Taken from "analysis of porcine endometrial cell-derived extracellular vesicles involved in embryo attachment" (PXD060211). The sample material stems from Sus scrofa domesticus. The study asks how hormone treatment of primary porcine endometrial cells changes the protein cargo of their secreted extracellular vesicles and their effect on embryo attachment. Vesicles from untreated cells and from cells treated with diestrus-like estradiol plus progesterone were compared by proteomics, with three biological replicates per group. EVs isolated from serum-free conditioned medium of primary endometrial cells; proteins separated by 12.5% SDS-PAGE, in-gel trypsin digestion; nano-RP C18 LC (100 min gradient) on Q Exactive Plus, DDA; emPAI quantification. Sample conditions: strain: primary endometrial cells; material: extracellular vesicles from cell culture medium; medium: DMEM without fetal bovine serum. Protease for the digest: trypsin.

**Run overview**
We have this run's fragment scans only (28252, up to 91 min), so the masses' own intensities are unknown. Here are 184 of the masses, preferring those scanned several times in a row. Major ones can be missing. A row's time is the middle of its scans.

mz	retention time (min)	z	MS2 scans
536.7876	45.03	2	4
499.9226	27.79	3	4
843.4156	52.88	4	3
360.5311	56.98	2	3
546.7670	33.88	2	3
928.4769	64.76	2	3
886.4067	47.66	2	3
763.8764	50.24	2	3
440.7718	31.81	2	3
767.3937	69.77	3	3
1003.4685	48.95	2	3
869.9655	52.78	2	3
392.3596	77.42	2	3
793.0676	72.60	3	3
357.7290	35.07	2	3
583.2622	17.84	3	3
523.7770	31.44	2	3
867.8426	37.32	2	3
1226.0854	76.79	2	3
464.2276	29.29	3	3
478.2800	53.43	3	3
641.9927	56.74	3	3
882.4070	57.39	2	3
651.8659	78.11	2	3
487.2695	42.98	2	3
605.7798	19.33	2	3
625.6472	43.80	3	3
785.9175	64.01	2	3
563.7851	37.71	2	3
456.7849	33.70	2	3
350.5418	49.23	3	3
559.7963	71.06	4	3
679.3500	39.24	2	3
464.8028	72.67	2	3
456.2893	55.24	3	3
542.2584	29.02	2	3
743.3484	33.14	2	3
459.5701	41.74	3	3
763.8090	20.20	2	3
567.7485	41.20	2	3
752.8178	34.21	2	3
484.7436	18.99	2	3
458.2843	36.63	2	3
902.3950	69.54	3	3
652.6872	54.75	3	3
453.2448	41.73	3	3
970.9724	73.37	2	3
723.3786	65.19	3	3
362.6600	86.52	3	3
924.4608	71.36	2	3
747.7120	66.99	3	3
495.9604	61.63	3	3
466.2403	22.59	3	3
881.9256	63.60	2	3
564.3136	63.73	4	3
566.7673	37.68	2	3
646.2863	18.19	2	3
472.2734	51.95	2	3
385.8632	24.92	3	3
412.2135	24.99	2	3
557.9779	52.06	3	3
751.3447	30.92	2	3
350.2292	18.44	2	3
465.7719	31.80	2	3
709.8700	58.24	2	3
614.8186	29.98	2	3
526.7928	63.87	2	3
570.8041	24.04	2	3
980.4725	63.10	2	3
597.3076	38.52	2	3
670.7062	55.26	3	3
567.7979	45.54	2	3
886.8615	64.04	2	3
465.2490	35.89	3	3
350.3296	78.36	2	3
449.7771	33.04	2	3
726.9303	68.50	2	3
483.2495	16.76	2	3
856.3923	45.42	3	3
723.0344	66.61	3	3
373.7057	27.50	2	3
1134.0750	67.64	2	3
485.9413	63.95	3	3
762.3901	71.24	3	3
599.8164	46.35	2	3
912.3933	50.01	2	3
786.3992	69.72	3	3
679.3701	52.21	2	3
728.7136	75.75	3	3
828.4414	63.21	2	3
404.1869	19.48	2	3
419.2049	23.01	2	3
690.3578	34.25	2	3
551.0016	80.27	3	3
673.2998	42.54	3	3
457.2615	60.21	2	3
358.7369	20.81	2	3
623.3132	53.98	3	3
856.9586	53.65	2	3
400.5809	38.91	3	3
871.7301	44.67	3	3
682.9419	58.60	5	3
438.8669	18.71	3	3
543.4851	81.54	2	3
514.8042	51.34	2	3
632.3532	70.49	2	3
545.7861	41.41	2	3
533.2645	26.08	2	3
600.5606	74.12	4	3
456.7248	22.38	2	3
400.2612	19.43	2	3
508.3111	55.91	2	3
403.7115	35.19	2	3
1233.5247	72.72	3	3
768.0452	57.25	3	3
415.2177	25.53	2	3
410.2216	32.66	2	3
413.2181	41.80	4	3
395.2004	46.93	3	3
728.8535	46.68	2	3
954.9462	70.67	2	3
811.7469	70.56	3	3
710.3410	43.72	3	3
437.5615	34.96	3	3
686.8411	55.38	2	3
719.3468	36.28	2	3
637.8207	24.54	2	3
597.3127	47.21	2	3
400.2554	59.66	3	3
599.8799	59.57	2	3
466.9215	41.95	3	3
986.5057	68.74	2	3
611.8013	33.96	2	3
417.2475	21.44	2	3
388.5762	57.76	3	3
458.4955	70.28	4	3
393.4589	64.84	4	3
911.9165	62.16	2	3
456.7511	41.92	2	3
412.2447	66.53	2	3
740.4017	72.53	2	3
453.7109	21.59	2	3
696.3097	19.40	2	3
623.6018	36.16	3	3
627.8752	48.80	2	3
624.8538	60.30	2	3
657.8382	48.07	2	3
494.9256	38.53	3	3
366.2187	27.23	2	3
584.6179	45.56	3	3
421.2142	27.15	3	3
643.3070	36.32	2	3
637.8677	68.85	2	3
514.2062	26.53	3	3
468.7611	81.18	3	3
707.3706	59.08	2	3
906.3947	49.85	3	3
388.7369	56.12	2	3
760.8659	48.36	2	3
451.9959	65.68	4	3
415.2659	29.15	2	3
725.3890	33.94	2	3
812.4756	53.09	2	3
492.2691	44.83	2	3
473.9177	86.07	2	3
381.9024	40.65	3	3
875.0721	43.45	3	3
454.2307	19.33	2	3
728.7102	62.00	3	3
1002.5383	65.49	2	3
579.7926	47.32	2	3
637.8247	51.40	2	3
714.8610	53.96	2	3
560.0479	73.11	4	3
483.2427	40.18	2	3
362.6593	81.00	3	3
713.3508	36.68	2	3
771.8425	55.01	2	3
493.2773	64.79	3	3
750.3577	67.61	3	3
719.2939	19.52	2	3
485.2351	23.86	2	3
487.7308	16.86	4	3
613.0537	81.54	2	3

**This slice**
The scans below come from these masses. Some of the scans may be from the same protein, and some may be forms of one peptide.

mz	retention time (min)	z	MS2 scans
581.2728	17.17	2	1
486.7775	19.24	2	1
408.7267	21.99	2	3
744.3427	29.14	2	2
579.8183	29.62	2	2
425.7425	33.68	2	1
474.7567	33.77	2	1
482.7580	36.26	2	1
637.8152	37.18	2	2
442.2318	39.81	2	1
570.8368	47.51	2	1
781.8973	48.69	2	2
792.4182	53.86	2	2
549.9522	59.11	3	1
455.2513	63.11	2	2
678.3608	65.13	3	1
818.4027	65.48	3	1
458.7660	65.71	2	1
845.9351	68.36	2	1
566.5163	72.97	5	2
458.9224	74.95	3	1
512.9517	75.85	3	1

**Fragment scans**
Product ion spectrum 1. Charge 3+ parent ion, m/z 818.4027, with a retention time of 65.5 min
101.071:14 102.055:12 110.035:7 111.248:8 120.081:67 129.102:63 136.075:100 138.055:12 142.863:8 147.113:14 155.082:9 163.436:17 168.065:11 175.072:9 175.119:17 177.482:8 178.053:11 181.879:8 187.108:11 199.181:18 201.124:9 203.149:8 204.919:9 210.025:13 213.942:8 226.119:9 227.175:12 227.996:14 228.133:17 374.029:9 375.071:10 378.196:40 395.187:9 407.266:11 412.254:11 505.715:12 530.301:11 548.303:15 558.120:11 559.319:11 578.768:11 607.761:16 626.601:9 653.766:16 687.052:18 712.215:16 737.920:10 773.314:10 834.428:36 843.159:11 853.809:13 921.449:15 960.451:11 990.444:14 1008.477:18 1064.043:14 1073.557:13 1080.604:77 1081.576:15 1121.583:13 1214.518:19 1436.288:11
Marked peaks: 147.113 = y1, 378.196 = y4, 548.303 = y6, 834.428 = y9, 921.449 = y10, 1008.477 = y11, 1121.583 = y12, 773.314 = b6, 129.102 = y1-H2O, 530.301 = y6-H2O, 1214.518 = b11-H2O, 607.761 = b11-H2O++, 101.071 = imm. Q, 102.055 = imm. E, 136.075 = imm. Y
Peptide candidates:
* YEHDDIVSSVSVLSSGTQAVSGSK isolated at M+1 (prob. 0.90)
Source protein: Methylosome protein WDR77 (A0A480YSR3)

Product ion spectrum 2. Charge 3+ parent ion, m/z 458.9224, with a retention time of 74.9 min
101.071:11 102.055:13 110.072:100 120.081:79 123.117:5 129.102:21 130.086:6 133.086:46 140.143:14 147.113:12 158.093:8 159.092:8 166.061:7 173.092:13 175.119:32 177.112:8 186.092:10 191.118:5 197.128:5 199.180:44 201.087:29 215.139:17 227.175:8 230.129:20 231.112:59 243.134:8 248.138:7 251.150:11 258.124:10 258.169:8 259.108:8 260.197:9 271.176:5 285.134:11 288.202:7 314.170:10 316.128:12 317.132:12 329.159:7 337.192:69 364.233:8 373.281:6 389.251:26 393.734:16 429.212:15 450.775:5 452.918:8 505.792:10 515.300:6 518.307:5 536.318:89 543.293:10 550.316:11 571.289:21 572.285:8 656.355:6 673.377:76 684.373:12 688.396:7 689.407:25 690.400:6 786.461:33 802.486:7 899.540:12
Marked peaks: 175.119 = y1, 288.202 = y2, 389.251 = y3, 536.318 = y4, 673.377 = y5, 337.192 = y5++, 786.461 = y6, 393.734 = y6++, 899.540 = y7, 550.316 = y9++, 158.093 = y1-NH3, 271.176 = y2-NH3, 518.307 = y4-H2O, 656.355 = y5-NH3, 505.792 = y8-H2O++, 258.124 = b2-H2O, 259.108 = b2-NH3, 329.159 = b3-H2O, 571.289 = b5-H2O, 684.373 = b6-H2O, 101.071 = a1, 248.138 = a2, 452.918 = precursor-H2O+++, 173.092 = AE-CO internal, 197.128 = TL-H2O internal, 199.180 = IL-CO internal, 201.087 = AE internal, 215.139 = TL internal, 227.175 = IL internal, 243.134 = EI internal, 251.150 = LH internal, 285.134 = HF internal, 314.170 = AEI internal, 364.233 = ILH internal, 102.055 = imm. E, 110.072 = imm. H, 120.081 = imm. F
Peptide candidates:
* QFAEILHFTLR (prob. 0.99)
Source protein: CYFIP related Rac1 interactor B (CYRIB, A0A8D0MLW8)

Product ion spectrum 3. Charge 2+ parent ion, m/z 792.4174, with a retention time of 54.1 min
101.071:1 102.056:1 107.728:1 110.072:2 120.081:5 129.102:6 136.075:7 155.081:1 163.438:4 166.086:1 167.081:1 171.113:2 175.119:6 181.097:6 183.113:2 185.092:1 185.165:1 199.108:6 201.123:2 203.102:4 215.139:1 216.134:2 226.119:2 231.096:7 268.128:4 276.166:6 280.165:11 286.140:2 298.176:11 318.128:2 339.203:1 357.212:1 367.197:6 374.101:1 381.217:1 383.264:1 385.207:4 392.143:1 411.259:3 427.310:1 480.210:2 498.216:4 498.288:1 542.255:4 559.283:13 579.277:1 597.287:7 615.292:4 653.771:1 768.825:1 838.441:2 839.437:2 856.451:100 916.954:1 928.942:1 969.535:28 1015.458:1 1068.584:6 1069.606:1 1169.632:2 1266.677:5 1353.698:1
Marked peaks: 175.119 = y1, 276.166 = y2, 559.283 = y5, 856.451 = y8, 969.535 = y9, 231.096 = b2, 318.128 = b3, 615.292 = b6, 542.255 = y5-NH3, 838.441 = y8-H2O, 498.216 = b5-H2O, 597.287 = b6-H2O, 203.102 = a2, 155.081 = PG internal, 167.081 = SP-H2O internal, 171.113 = PT-CO internal, 181.097 = PT-H2O internal, 183.113 = TV-H2O internal, 185.092 = SP internal, 199.108 = PT internal, 201.123 = TV internal, 268.128 = SPT-H2O internal, 280.165 = PTV-H2O internal, 286.140 = SPT internal, 298.176 = PTV internal, 385.207 = SPTV internal, 411.259 = PTVI internal, 102.056 = imm. E
Peptide candidates:
* TESPTVIPTVPGETR (prob. 0.99)
Source protein: Ceruloplasmin (I3VKE6)

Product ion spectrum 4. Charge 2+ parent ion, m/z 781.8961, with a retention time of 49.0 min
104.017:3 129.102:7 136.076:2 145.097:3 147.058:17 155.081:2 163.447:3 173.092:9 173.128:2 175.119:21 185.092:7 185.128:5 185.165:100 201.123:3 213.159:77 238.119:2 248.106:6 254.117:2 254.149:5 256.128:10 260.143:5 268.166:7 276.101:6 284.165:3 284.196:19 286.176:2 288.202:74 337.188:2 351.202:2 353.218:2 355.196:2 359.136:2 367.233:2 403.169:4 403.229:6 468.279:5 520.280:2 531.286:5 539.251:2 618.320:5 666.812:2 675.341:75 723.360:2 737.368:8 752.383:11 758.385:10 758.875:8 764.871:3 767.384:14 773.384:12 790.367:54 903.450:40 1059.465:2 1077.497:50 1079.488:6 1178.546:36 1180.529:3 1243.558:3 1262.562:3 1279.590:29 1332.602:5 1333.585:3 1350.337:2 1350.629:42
Marked peaks: 175.119 = y1, 288.202 = y2, 403.229 = y3, 531.286 = y4, 618.320 = y5, 675.341 = y6, 790.367 = y7, 903.450 = y8, 1077.497 = y9, 539.251 = y9++, 1178.546 = y10, 1279.590 = y11, 1350.629 = y12, 213.159 = b2, 284.196 = b3, 1262.562 = y11-NH3, 666.812 = y12-H2O++, 723.360 = y13-H2O++, 367.233 = b4-H2O, 468.279 = b5-H2O, 185.165 = a2, 773.384 = precursor-NH3++, 145.097 = AT-CO internal, 155.081 = AT-H2O internal, 173.092 = AT internal, 185.128 = IA internal, 248.106 = TC[+71.0371]-CO internal, 268.166 = IAT-H2O internal, 276.101 = TC[+71.0371] internal, 286.176 = IAT internal
Peptide candidates:
* VIATTC[+71.0371]LDGSQDLR (prob. 0.90)
Source protein: Histidine-rich glycoprotein (A0A8D1ISJ5)

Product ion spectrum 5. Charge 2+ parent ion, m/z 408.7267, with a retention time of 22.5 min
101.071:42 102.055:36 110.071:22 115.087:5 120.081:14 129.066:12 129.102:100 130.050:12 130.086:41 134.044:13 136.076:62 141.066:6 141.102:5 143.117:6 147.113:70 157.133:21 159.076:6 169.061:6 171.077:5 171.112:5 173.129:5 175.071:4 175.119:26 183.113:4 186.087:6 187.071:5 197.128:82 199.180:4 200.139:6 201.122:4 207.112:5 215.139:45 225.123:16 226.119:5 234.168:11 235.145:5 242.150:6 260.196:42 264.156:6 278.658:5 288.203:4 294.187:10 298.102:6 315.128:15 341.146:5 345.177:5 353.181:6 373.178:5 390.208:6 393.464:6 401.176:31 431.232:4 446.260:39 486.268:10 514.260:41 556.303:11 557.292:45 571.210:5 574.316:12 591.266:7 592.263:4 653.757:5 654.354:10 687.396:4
Marked peaks: 147.113 = y1, 260.196 = y2, 446.260 = y4, 574.316 = y5, 687.396 = y6, 129.102 = y1-H2O, 130.086 = y1-NH3, 556.303 = y5-H2O, 557.292 = y5-NH3, 278.658 = y5-H2O++, 225.123 = b2-H2O, 353.181 = b3-H2O, 102.055 = a1, 215.139 = a2, 315.128 = QGE internal, 101.071 = imm. Q
Peptide candidates:
* ELQGEIK (prob. 0.95)
Source protein: Bone marrow stromal cell antigen 2 (BST2, A0A0B8S0B3)

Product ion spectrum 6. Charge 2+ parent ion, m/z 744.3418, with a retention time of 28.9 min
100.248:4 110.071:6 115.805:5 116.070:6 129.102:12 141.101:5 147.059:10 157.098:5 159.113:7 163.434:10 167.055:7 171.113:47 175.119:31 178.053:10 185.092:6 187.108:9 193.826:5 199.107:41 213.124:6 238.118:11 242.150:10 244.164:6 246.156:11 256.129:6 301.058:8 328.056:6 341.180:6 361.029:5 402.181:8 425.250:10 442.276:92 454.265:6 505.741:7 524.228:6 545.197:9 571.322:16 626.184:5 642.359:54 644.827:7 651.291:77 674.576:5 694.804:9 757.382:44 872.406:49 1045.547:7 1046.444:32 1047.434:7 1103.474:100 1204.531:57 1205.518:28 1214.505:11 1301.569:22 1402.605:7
Marked peaks: 175.119 = y1, 246.156 = y2, 442.276 = y4, 571.322 = y5, 642.359 = y6, 757.382 = y7, 872.406 = y8, 1046.444 = y9, 1103.474 = y10, 1204.531 = y11, 1301.569 = y12, 651.291 = y12++, 694.804 = y13++, 187.108 = b2, 425.250 = y4-NH3, 159.113 = a2, 157.098 = SP-CO internal, 171.113 = VA internal, 185.092 = SP internal, 199.107 = PT internal, 238.118 = PTG-H2O internal, 256.129 = PTG internal, 545.197 = PTGC[+71.0371]D internal
Peptide candidates:
* VSPTGC[+71.0371]DDAEPVAR (prob. 0.90)
Source protein: Histidine-rich glycoprotein (A0A8D1ISJ5)

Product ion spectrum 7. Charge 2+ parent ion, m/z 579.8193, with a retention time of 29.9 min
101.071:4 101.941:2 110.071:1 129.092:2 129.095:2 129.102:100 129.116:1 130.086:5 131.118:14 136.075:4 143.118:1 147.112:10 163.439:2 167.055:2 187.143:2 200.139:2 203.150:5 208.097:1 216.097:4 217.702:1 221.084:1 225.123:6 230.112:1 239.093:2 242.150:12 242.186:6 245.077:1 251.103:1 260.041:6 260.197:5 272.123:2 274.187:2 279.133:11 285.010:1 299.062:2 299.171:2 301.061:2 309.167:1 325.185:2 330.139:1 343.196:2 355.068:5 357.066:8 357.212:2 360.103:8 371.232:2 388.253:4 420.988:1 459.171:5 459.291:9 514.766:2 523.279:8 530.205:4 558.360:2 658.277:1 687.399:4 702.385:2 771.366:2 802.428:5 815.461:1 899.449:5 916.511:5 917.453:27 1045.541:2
Marked peaks: 147.112 = y1, 260.197 = y2, 388.253 = y3, 459.291 = y4, 558.360 = y5, 687.399 = y6, 802.428 = y7, 917.453 = y8, 1045.541 = y9, 523.279 = y9++, 242.186 = b2, 357.212 = b3, 899.449 = b8, 129.102 = y1-H2O, 130.086 = y1-NH3, 371.232 = y3-NH3, 514.766 = y9-NH3++, 299.171 = VAQ internal, 360.103 = DDE internal, 459.171 = DDEV internal, 101.071 = imm. Q
Peptide candidates:
* LKDDEVAQLK (prob. 0.90)
Source protein: Ceruloplasmin (I3VKE6)

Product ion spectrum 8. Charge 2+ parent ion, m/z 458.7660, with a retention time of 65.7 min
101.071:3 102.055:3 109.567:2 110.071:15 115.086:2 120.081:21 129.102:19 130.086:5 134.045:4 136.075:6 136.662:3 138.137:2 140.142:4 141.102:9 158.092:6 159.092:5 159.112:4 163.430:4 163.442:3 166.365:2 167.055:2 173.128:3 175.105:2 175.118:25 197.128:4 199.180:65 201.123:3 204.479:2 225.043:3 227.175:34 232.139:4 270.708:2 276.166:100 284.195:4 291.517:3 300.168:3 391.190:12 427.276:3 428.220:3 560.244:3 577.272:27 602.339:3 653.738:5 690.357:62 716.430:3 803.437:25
Marked peaks: 175.118 = y1, 276.166 = y2, 391.190 = y3, 577.272 = y4, 690.357 = y5, 803.437 = y6, 227.175 = b2, 158.092 = y1-NH3, 560.244 = y4-NH3, 199.180 = a2, 300.168 = LW internal, 159.092 = imm. W
Peptide candidates:
* ILLWDTR (prob. 0.99)
Source protein: Methylosome protein WDR77 (A0A480YSR3)

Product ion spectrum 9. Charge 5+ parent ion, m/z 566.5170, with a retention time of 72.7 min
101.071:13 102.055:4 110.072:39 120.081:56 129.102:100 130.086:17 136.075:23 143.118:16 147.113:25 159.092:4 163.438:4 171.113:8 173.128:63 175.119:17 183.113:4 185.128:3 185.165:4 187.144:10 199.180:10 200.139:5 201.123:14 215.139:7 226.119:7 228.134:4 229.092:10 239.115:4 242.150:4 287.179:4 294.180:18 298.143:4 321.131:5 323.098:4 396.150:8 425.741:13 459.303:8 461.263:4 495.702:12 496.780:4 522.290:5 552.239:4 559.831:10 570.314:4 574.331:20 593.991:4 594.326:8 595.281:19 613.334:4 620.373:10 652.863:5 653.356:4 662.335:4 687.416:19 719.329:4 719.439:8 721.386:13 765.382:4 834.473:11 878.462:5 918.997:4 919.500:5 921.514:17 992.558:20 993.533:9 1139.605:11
Marked peaks: 147.113 = y1, 294.180 = y2, 620.373 = y5, 719.439 = y6, 559.831 = y10++, 652.863 = y12++, 721.386 = y13++, 593.991 = y16+++, 918.997 = y17++, 919.500 = y25+++, 200.139 = b2, 595.281 = b5, 298.143 = b5++, 765.382 = b7, 878.462 = b8, 129.102 = y1-H2O, 130.086 = y1-NH3, 183.113 = b2-NH3, 396.150 = EEH internal, 101.071 = imm. Q, 102.055 = imm. E, 110.072 = imm. H, 120.081 = imm. F, 594.326 = y16+++ isotope
Peptide candidates:
* AKEEHLGILGPQLHADVGDKVNIVFK isolated at M+1 (prob. 0.98)
Source protein: Ceruloplasmin (I3VKE6)

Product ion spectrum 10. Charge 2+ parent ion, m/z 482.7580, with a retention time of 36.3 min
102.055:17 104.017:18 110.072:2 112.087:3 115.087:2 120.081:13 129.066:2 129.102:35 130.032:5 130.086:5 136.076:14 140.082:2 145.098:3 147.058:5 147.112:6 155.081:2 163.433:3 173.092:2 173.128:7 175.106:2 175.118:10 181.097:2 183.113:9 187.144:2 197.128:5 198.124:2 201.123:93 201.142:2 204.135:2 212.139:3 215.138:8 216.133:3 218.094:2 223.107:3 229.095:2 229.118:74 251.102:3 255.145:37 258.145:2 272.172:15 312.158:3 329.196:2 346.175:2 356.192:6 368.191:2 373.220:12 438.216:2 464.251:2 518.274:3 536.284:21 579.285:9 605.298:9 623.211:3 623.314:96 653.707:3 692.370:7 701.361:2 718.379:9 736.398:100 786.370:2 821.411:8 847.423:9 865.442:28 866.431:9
Marked peaks: 175.118 = y1, 272.172 = y2, 373.220 = y3, 536.284 = y4, 623.314 = y5, 312.158 = y5++, 736.398 = y6, 865.442 = y7, 229.118 = b2, 255.145 = y2-NH3, 356.192 = y3-NH3, 518.274 = y4-H2O, 605.298 = y5-H2O, 718.379 = y6-H2O, 847.423 = y7-H2O, 201.123 = a2, 223.107 = SY-CO internal, 251.102 = SY internal, 102.055 = imm. E, 112.087 = imm. R-NH3, 136.076 = imm. Y
Peptide candidates:
* VEISYTPR (prob. 0.99)
Source protein: Isocitrate dehydrogenase [NADP] (IDH1, A0A8D1EGL4)

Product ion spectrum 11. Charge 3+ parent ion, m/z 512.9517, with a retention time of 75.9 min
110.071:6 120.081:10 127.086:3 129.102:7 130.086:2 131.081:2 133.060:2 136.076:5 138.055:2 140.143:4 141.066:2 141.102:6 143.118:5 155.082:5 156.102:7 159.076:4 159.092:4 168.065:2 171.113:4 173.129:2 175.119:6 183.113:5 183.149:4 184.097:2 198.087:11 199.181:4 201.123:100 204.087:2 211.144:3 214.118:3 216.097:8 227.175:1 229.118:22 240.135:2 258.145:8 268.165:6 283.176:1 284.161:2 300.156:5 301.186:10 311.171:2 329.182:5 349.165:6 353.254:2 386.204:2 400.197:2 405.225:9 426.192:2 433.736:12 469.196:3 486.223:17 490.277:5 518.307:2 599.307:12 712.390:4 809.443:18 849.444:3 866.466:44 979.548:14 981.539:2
Marked peaks: 175.119 = y1, 349.165 = y2, 486.223 = y3, 599.307 = y4, 712.390 = y5, 809.443 = y6, 405.225 = y6++, 866.466 = y7, 433.736 = y7++, 979.548 = y8, 490.277 = y8++, 229.118 = b2, 300.156 = b3, 469.196 = y3-NH3, 849.444 = y7-NH3, 201.123 = a2, 127.086 = GP-CO internal, 131.081 = AS-CO internal, 141.066 = AS-H2O internal, 143.118 = GL-CO internal, 155.082 = GP internal, 159.076 = AS internal, 171.113 = GL internal, 183.149 = PL-CO internal, 198.087 = ASG-H2O internal, 199.181 = LI-CO internal, 211.144 = PL internal, 216.097 = ASG internal, 227.175 = LI internal, 240.135 = SGL-H2O internal, 258.145 = SGL internal, 268.165 = IGP internal, 329.182 = IASG internal, 110.071 = imm. H
Peptide candidates:
* DIASGLIGPLIHC[+71.0371]R isolated at M+1 (prob. 0.90)
Source protein: Ceruloplasmin (I3VKE6)

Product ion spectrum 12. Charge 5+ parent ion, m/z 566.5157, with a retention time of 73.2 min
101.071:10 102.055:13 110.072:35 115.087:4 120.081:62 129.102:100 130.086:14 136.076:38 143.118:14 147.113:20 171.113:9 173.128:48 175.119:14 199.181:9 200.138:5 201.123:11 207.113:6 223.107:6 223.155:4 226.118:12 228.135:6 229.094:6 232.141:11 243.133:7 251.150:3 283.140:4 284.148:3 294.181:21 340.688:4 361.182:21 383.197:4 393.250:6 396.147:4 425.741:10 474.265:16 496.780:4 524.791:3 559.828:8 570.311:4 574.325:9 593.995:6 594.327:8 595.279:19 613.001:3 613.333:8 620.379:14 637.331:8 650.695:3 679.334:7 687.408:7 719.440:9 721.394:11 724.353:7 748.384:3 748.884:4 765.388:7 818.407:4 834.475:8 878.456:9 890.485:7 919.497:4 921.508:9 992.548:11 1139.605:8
Marked peaks: 147.113 = y1, 294.181 = y2, 393.250 = y3, 620.379 = y5, 719.440 = y6, 559.828 = y10++, 721.394 = y13++, 890.485 = y16++, 593.995 = y16+++, 613.001 = y17+++, 650.695 = y18+++, 919.497 = y25+++, 200.138 = b2, 595.279 = b5, 765.388 = b7, 383.197 = b7++, 878.456 = b8, 524.791 = b10++, 129.102 = y1-H2O, 130.086 = y1-NH3, 283.140 = GPQ internal, 396.147 = EEH internal, 101.071 = imm. Q, 102.055 = imm. E, 110.072 = imm. H, 120.081 = imm. F, 594.327 = y16+++ isotope, 613.333 = y17+++ isotope
Peptide candidates:
* AKEEHLGILGPQLHADVGDKVNIVFK isolated at M+1 (prob. 0.98)
Source protein: Ceruloplasmin (I3VKE6)

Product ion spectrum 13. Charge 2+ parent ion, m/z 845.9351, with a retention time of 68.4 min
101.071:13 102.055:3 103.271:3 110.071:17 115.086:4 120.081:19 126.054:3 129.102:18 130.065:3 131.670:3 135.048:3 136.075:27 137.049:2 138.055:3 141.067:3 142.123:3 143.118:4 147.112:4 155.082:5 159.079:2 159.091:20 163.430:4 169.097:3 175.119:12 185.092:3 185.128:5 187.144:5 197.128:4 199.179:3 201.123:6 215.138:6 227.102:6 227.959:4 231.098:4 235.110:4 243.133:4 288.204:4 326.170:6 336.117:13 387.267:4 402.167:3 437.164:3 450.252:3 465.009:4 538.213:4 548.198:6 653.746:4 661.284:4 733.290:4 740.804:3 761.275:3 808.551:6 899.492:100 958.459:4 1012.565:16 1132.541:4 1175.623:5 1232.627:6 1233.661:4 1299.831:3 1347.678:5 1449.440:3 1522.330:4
Marked peaks: 175.119 = y1, 288.204 = y2, 387.267 = y3, 899.492 = y8, 450.252 = y8++, 1012.565 = y9, 1175.623 = y10, 1347.678 = y12, 215.138 = b2, 197.128 = b2-H2O, 326.170 = b3-H2O, 661.284 = b6-H2O, 187.144 = a2, 231.098 = TE internal, 336.117 = DGY internal, 101.071 = imm. Q, 102.055 = imm. E, 136.075 = imm. Y
Peptide candidates:
* ITEDGYIPTAQDVLR (prob. 0.99)
Source protein: Guanine nucleotide-binding protein subunit alpha (GNA15, A0A8D1UN39)

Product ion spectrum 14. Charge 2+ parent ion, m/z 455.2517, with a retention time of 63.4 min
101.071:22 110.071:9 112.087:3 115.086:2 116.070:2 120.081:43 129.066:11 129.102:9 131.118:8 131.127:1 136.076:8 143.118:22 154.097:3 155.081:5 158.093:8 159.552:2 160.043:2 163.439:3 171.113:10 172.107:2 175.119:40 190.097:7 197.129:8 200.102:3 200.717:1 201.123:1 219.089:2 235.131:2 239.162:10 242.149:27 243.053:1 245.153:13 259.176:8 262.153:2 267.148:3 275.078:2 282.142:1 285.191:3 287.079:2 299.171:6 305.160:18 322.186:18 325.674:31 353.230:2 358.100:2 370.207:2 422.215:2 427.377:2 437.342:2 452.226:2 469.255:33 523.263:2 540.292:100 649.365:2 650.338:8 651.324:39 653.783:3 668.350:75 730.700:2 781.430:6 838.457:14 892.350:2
Marked peaks: 175.119 = y1, 322.186 = y2, 469.255 = y3, 540.292 = y4, 668.350 = y5, 781.430 = y6, 838.457 = y7, 129.066 = b2, 242.149 = b3, 370.207 = b4, 158.093 = y1-NH3, 305.160 = y2-NH3, 452.226 = y3-NH3, 523.263 = y4-NH3, 651.324 = y5-NH3, 101.071 = a2, 143.118 = GL-CO internal, 171.113 = GL internal, 172.107 = QA-CO internal, 200.102 = QA internal, 299.171 = GLQ internal, 112.087 = imm. R-NH3, 120.081 = imm. F
Peptide candidates:
* AGLQAFFR (prob. 0.99)
Source protein: Ceruloplasmin (I3VKE6)

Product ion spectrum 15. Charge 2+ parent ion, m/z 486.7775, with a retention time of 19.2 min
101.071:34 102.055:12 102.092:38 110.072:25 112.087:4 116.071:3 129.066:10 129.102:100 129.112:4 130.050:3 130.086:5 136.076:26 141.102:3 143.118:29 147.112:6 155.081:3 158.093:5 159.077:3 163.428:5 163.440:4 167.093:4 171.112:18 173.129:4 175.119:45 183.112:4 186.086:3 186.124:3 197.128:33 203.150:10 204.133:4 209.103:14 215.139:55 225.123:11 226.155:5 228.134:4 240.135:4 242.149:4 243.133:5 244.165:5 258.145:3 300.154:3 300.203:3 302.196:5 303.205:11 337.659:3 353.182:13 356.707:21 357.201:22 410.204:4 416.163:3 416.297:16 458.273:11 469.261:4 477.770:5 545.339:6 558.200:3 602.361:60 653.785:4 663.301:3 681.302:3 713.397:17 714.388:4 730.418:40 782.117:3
Against scan 5, this peptide measures about 156.10 Da heavier. Moved by the same mass: scan 5's y2 to 416.297 (y3 here), y4 to 602.361 (y5 here), y5 to 730.418 (y6 here).
Marked peaks: 175.119 = y1, 416.297 = y3, 545.339 = y4, 602.361 = y5, 730.418 = y6, 243.133 = b2, 158.093 = y1-NH3, 713.397 = y6-NH3, 356.707 = y6-H2O++, 357.201 = y6-NH3++, 225.123 = b2-H2O, 353.182 = b3-H2O, 410.204 = b4-H2O, 102.055 = a1, 215.139 = a2, 477.770 = precursor-H2O++, 186.086 = QG internal, 242.149 = LQ internal, 300.154 = GEI internal, 101.071 = imm. Q, 112.087 = imm. R-NH3, 129.112 = imm. R
Peptide candidates:
* ELQGEIKR (prob. 0.85)
Source protein: Bone marrow stromal cell antigen 2 (BST2, A0A0B8S0B3)

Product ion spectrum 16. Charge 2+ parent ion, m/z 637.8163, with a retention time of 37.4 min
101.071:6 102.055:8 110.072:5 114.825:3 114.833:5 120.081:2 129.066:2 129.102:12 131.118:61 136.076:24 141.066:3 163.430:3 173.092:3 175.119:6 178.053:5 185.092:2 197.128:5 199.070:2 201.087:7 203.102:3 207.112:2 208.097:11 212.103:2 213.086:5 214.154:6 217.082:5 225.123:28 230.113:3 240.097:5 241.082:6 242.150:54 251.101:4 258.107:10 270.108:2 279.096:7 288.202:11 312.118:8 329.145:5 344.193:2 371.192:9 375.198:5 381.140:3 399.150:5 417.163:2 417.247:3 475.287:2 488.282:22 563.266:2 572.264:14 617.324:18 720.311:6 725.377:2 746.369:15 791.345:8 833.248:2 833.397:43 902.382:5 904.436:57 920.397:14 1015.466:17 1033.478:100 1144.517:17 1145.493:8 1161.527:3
Marked peaks: 288.202 = y2, 417.247 = y3, 488.282 = y4, 617.324 = y5, 746.369 = y6, 833.397 = y7, 904.436 = y8, 1033.478 = y9, 1161.527 = y10, 242.150 = b2, 371.192 = b3, 572.264 = b10++, 1015.466 = y9-H2O, 1144.517 = y10-NH3, 225.123 = b2-NH3, 563.266 = b10-H2O++, 214.154 = a2, 173.092 = EA-CO internal, 199.070 = SE-H2O internal, 201.087 = EA internal, 217.082 = SE internal, 230.113 = QE-CO internal, 240.097 = QE-H2O internal, 258.107 = QE internal, 329.145 = QEA internal, 417.163 = EASE internal, 101.071 = imm. Q, 102.055 = imm. E
Peptide candidates:
* LQEASEEAERL (prob. 0.99)
Source protein: Bone marrow stromal cell antigen 2 (BST2, A0A0B8S0B3)

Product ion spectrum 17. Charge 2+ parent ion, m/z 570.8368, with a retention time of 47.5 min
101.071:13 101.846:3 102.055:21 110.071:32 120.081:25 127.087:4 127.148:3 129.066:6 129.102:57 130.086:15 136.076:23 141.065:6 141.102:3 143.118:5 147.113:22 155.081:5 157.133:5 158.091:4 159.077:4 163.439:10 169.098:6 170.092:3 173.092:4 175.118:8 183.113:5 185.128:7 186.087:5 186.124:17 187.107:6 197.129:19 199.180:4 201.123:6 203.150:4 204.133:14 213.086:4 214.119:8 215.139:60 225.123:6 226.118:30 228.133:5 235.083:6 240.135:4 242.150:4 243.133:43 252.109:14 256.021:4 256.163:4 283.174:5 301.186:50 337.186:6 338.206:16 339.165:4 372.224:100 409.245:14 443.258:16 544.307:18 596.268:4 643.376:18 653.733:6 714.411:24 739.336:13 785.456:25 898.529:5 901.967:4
Marked peaks: 147.113 = y1, 372.224 = y3, 443.258 = y4, 544.307 = y5, 643.376 = y6, 714.411 = y7, 785.456 = y8, 898.529 = y9, 243.133 = b2, 129.102 = y1-H2O, 130.086 = y1-NH3, 225.123 = b2-H2O, 338.206 = b3-H2O, 409.245 = b4-H2O, 102.055 = a1, 215.139 = a2, 141.102 = AP-CO internal, 155.081 = TA-H2O internal, 157.133 = LA-CO internal, 169.098 = AP internal, 173.092 = TA internal, 183.113 = VT-H2O internal, 185.128 = LA internal, 201.123 = VT internal, 226.118 = PQ internal, 242.150 = AAV internal, 256.163 = LAA internal, 101.071 = imm. Q
Peptide candidates:
* ELLAAVTAPQK (prob. 0.99)
Source protein: Serpin family F member 1 (A0A8D1K1R0)

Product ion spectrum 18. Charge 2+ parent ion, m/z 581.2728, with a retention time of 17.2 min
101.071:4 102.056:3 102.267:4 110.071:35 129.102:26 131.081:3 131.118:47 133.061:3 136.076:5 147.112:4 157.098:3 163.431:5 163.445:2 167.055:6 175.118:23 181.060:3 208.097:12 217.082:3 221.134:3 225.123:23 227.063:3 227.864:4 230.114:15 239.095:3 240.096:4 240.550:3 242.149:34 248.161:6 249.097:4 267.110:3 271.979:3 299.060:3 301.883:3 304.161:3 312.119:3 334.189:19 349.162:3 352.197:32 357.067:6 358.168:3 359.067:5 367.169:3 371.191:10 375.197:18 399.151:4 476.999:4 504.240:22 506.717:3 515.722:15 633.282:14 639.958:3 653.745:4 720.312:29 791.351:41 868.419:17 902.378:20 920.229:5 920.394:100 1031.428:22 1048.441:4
Relative to scan 16, this peptide measures about 113.09 Da lighter. Shared peaks include that scan's b2 and b3. Shifted by that mass: that scan's y2 to 175.118 (y1 here), y3 to 304.161 (y2 here), y4 to 375.197 (y3 here), y5 to 504.240 (y4 here), y6 to 633.282 (y5 here).
Marked peaks: 175.118 = y1, 304.161 = y2, 375.197 = y3, 504.240 = y4, 633.282 = y5, 720.312 = y6, 791.351 = y7, 920.394 = y8, 1048.441 = y9, 242.149 = b2, 371.191 = b3, 358.168 = y3-NH3, 902.378 = y8-H2O, 1031.428 = y9-NH3, 515.722 = y9-H2O++, 225.123 = b2-NH3, 217.082 = SE internal, 101.071 = imm. Q, 102.056 = imm. E
Peptide candidates:
* LQEASEEAER (prob. 0.99)
Source protein: Bone marrow stromal cell antigen 2 (BST2, A0A0B8S0B3)

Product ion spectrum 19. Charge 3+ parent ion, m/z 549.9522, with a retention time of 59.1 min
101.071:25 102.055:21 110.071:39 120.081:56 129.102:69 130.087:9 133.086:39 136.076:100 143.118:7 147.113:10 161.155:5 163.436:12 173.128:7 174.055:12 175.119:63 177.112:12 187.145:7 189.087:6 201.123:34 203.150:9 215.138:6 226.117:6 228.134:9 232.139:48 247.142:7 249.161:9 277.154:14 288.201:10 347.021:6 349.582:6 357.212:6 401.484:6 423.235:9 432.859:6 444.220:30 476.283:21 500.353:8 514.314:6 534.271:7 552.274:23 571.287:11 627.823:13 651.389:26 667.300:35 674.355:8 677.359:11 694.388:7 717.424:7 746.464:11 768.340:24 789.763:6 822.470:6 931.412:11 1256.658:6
Marked peaks: 175.119 = y1, 423.235 = y3, 552.274 = y4, 667.300 = y5, 768.340 = y6, 931.412 = y7, 476.283 = b4, 717.424 = b6, 534.271 = y4-H2O, 101.071 = imm. Q, 102.055 = imm. E, 120.081 = imm. F, 136.076 = imm. Y
Peptide candidates:
* KAIYLQYTDETFR (prob. 0.99)
Source protein: Ceruloplasmin (I3VKE6)

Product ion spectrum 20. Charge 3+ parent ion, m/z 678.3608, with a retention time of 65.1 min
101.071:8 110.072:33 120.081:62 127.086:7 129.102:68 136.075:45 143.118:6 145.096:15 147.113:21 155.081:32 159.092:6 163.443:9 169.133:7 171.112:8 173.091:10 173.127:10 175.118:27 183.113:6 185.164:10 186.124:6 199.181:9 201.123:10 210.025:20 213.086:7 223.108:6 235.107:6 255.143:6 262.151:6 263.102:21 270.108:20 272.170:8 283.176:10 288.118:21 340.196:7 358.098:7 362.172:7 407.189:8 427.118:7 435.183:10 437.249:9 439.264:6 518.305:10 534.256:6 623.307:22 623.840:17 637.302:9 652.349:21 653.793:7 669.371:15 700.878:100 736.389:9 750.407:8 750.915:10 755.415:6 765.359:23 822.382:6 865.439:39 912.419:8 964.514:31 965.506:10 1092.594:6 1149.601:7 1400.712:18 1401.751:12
Relative to scan 10, this peptide measures about 1068.56 Da heavier. The peaks in common include that scan's y1, y2, y5, y6 and y7.
Marked peaks: 175.118 = y1, 272.170 = y2, 623.307 = y5, 736.389 = y6, 865.439 = y7, 964.514 = y8, 1092.594 = y9, 623.840 = y11++, 652.349 = y12++, 700.878 = y13++, 750.407 = y14++, 173.091 = b2, 288.118 = b3, 435.183 = b4, 534.256 = b5, 255.143 = y2-NH3, 155.081 = b2-H2O, 270.108 = b3-H2O, 145.096 = a2, 407.189 = a4, 173.127 = IS-CO internal, 183.113 = IS-H2O internal, 186.124 = GK internal, 201.123 = IS internal, 235.107 = DF-CO internal, 263.102 = DF internal, 283.176 = PGK internal, 340.196 = GPGK internal, 362.172 = DFV internal, 437.249 = PGPGK internal, 120.081 = imm. F, 136.075 = imm. Y, 750.915 = y14++ isotope
Peptide candidates:
* ATDFVVPGPGKVEISYTPR (prob. 0.99)
Source protein: Isocitrate dehydrogenase [NADP] (IDH1, A0A8D1EGL4)

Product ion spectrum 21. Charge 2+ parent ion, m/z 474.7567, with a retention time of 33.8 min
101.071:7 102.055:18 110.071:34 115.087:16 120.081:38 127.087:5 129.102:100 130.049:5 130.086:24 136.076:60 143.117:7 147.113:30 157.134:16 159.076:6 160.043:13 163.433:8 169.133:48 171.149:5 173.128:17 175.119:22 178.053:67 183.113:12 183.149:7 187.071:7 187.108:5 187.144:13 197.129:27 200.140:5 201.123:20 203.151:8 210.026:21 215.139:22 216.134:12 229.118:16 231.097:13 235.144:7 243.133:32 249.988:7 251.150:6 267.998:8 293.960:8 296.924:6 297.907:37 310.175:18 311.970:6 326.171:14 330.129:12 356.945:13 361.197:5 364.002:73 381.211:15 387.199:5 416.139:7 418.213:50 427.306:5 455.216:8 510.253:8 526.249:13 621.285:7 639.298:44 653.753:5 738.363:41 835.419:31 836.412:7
Marked peaks: 147.113 = y1, 310.175 = y2, 381.211 = y3, 510.253 = y4, 639.298 = y5, 738.363 = y6, 835.419 = y7, 418.213 = y7++, 129.102 = y1-H2O, 130.086 = y1-NH3, 621.285 = y5-H2O, 183.149 = a2, 326.171 = PVE internal, 330.129 = EEA internal, 455.216 = PVEE internal, 526.249 = PVEEA internal, 102.055 = imm. E, 136.076 = imm. Y
Peptide candidates:
* LPVEEAYK (prob. 0.99)
Source protein: Desmoplakin (A0A480EUM4)

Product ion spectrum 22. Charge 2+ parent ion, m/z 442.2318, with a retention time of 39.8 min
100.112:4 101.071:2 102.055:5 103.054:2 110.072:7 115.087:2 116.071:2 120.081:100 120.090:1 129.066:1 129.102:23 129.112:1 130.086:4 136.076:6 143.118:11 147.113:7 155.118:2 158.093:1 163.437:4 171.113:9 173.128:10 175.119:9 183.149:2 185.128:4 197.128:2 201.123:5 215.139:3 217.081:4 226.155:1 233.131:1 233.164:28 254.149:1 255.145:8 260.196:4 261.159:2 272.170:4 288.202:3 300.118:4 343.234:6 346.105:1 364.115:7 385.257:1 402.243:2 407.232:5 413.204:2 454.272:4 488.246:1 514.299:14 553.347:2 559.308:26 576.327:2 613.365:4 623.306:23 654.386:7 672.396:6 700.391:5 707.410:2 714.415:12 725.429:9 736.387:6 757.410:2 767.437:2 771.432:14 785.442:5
Marked peaks: 147.113 = y1, 260.196 = y2, 407.232 = y3, 623.306 = y5, 736.387 = y6, 261.159 = b2, 129.102 = y1-H2O, 130.086 = y1-NH3, 343.234 = y3-CH4SO, 559.308 = y5-CH4SO, 233.164 = a2, 346.105 = SEM[Oxidation]-H2O internal, 364.115 = SEM[Oxidation] internal, 102.055 = imm. E, 120.081 = imm. F
Peptide candidates:
* FLSEM[Oxidation]LK (prob. 0.99)
Source protein: Desmoplakin (A0A480EUM4)

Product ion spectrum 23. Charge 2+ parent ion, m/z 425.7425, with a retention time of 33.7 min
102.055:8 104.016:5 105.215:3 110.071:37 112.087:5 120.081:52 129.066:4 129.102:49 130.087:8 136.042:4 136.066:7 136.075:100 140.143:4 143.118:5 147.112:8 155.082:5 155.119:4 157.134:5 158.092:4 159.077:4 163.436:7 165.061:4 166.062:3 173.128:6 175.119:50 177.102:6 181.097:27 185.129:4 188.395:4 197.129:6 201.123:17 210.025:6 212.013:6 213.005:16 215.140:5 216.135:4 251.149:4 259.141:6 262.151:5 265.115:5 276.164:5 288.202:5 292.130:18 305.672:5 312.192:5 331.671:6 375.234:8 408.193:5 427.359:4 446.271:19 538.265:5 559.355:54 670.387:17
Marked peaks: 175.119 = y1, 276.164 = y2, 375.234 = y3, 446.271 = y4, 559.355 = y5, 292.130 = b2, 158.092 = y1-NH3, 259.141 = y2-NH3, 670.387 = y6-NH3, 157.134 = LA-CO internal, 173.128 = VT-CO internal, 185.129 = LA internal, 201.123 = VT internal, 112.087 = imm. R-NH3, 136.075 = imm. Y
Peptide candidates:
* YQLAVTR (prob. 0.95)
Source protein: Amine oxidase (A0A480TJ91)

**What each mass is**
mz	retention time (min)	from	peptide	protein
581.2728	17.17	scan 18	LQEASEEAER	BST2
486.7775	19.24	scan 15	ELQGEIKR	BST2
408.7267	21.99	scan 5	ELQGEIK	BST2
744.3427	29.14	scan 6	VSPTGC[+71.0371]DDAEPVAR	Histidine-rich glycoprotein (A0A8D1ISJ5)
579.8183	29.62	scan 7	LKDDEVAQLK	Ceruloplasmin (I3VKE6)
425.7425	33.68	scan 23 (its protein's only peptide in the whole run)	YQLAVTR	Amine oxidase (A0A480TJ91) (rests on one peptide)
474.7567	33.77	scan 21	LPVEEAYK	Desmoplakin (A0A480EUM4)
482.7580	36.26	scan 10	VEISYTPR	IDH1
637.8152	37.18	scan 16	LQEASEEAERL	BST2
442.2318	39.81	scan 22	FLSEM[Oxidation]LK	Desmoplakin (A0A480EUM4)
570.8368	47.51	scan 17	ELLAAVTAPQK	Serpin family F member 1 (A0A8D1K1R0)
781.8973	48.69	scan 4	VIATTC[+71.0371]LDGSQDLR	Histidine-rich glycoprotein (A0A8D1ISJ5)
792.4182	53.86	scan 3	TESPTVIPTVPGETR	Ceruloplasmin (I3VKE6)
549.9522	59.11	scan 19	KAIYLQYTDETFR	Ceruloplasmin (I3VKE6)
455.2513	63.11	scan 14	AGLQAFFR	Ceruloplasmin (I3VKE6)
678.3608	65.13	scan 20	ATDFVVPGPGKVEISYTPR	IDH1
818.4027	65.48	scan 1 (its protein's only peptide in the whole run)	YEHDDIVSSVSVLSSGTQAVSGSK isolated at M+1	Methylosome protein WDR77 (A0A480YSR3) (rests on one peptide)
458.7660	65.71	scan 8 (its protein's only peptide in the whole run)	ILLWDTR	Methylosome protein WDR77 (A0A480YSR3) (rests on one peptide)
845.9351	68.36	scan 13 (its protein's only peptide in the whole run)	ITEDGYIPTAQDVLR	GNA15 (rests on one peptide)
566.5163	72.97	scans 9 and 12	AKEEHLGILGPQLHADVGDKVNIVFK isolated at M+1	Ceruloplasmin (I3VKE6)
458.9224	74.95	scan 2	QFAEILHFTLR	CYRIB
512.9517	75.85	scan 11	DIASGLIGPLIHC[+71.0371]R isolated at M+1	Ceruloplasmin (I3VKE6)

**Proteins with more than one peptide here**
- Scans 1 and 8: 2 peptides of Methylosome protein WDR77 (A0A480YSR3). These scans cover residues 122-145 and 192-198 of its 342 residues.
- Scans 3, 7, 9, 11, 12, 14 and 19: 6 peptides of Ceruloplasmin (I3VKE6). These scans cover residues 69-81, 188-201, 346-353, 800-825, 841-855 and 1075-1084 of its 1100 residues.
- Scans 4 and 6: 2 peptides of Histidine-rich glycoprotein (A0A8D1ISJ5). These scans cover residues 22-35 and 110-123 of its 561 residues.
- Scans 5, 15, 16 and 18: 4 peptides of Bone marrow stromal cell antigen 2 (BST2, A0A0B8S0B3). These scans cover residues 118-125 and 130-140 of its 177 residues.
- Scans 10 and 20: 2 peptides of Isocitrate dehydrogenase [NADP] (IDH1, A0A8D1EGL4). These scans cover residues 190-208 of its 463 residues.
- Scans 21 and 22: 2 peptides of Desmoplakin (A0A480EUM4). These scans cover residues 1025-1031 and 2319-2326 of its 2885 residues.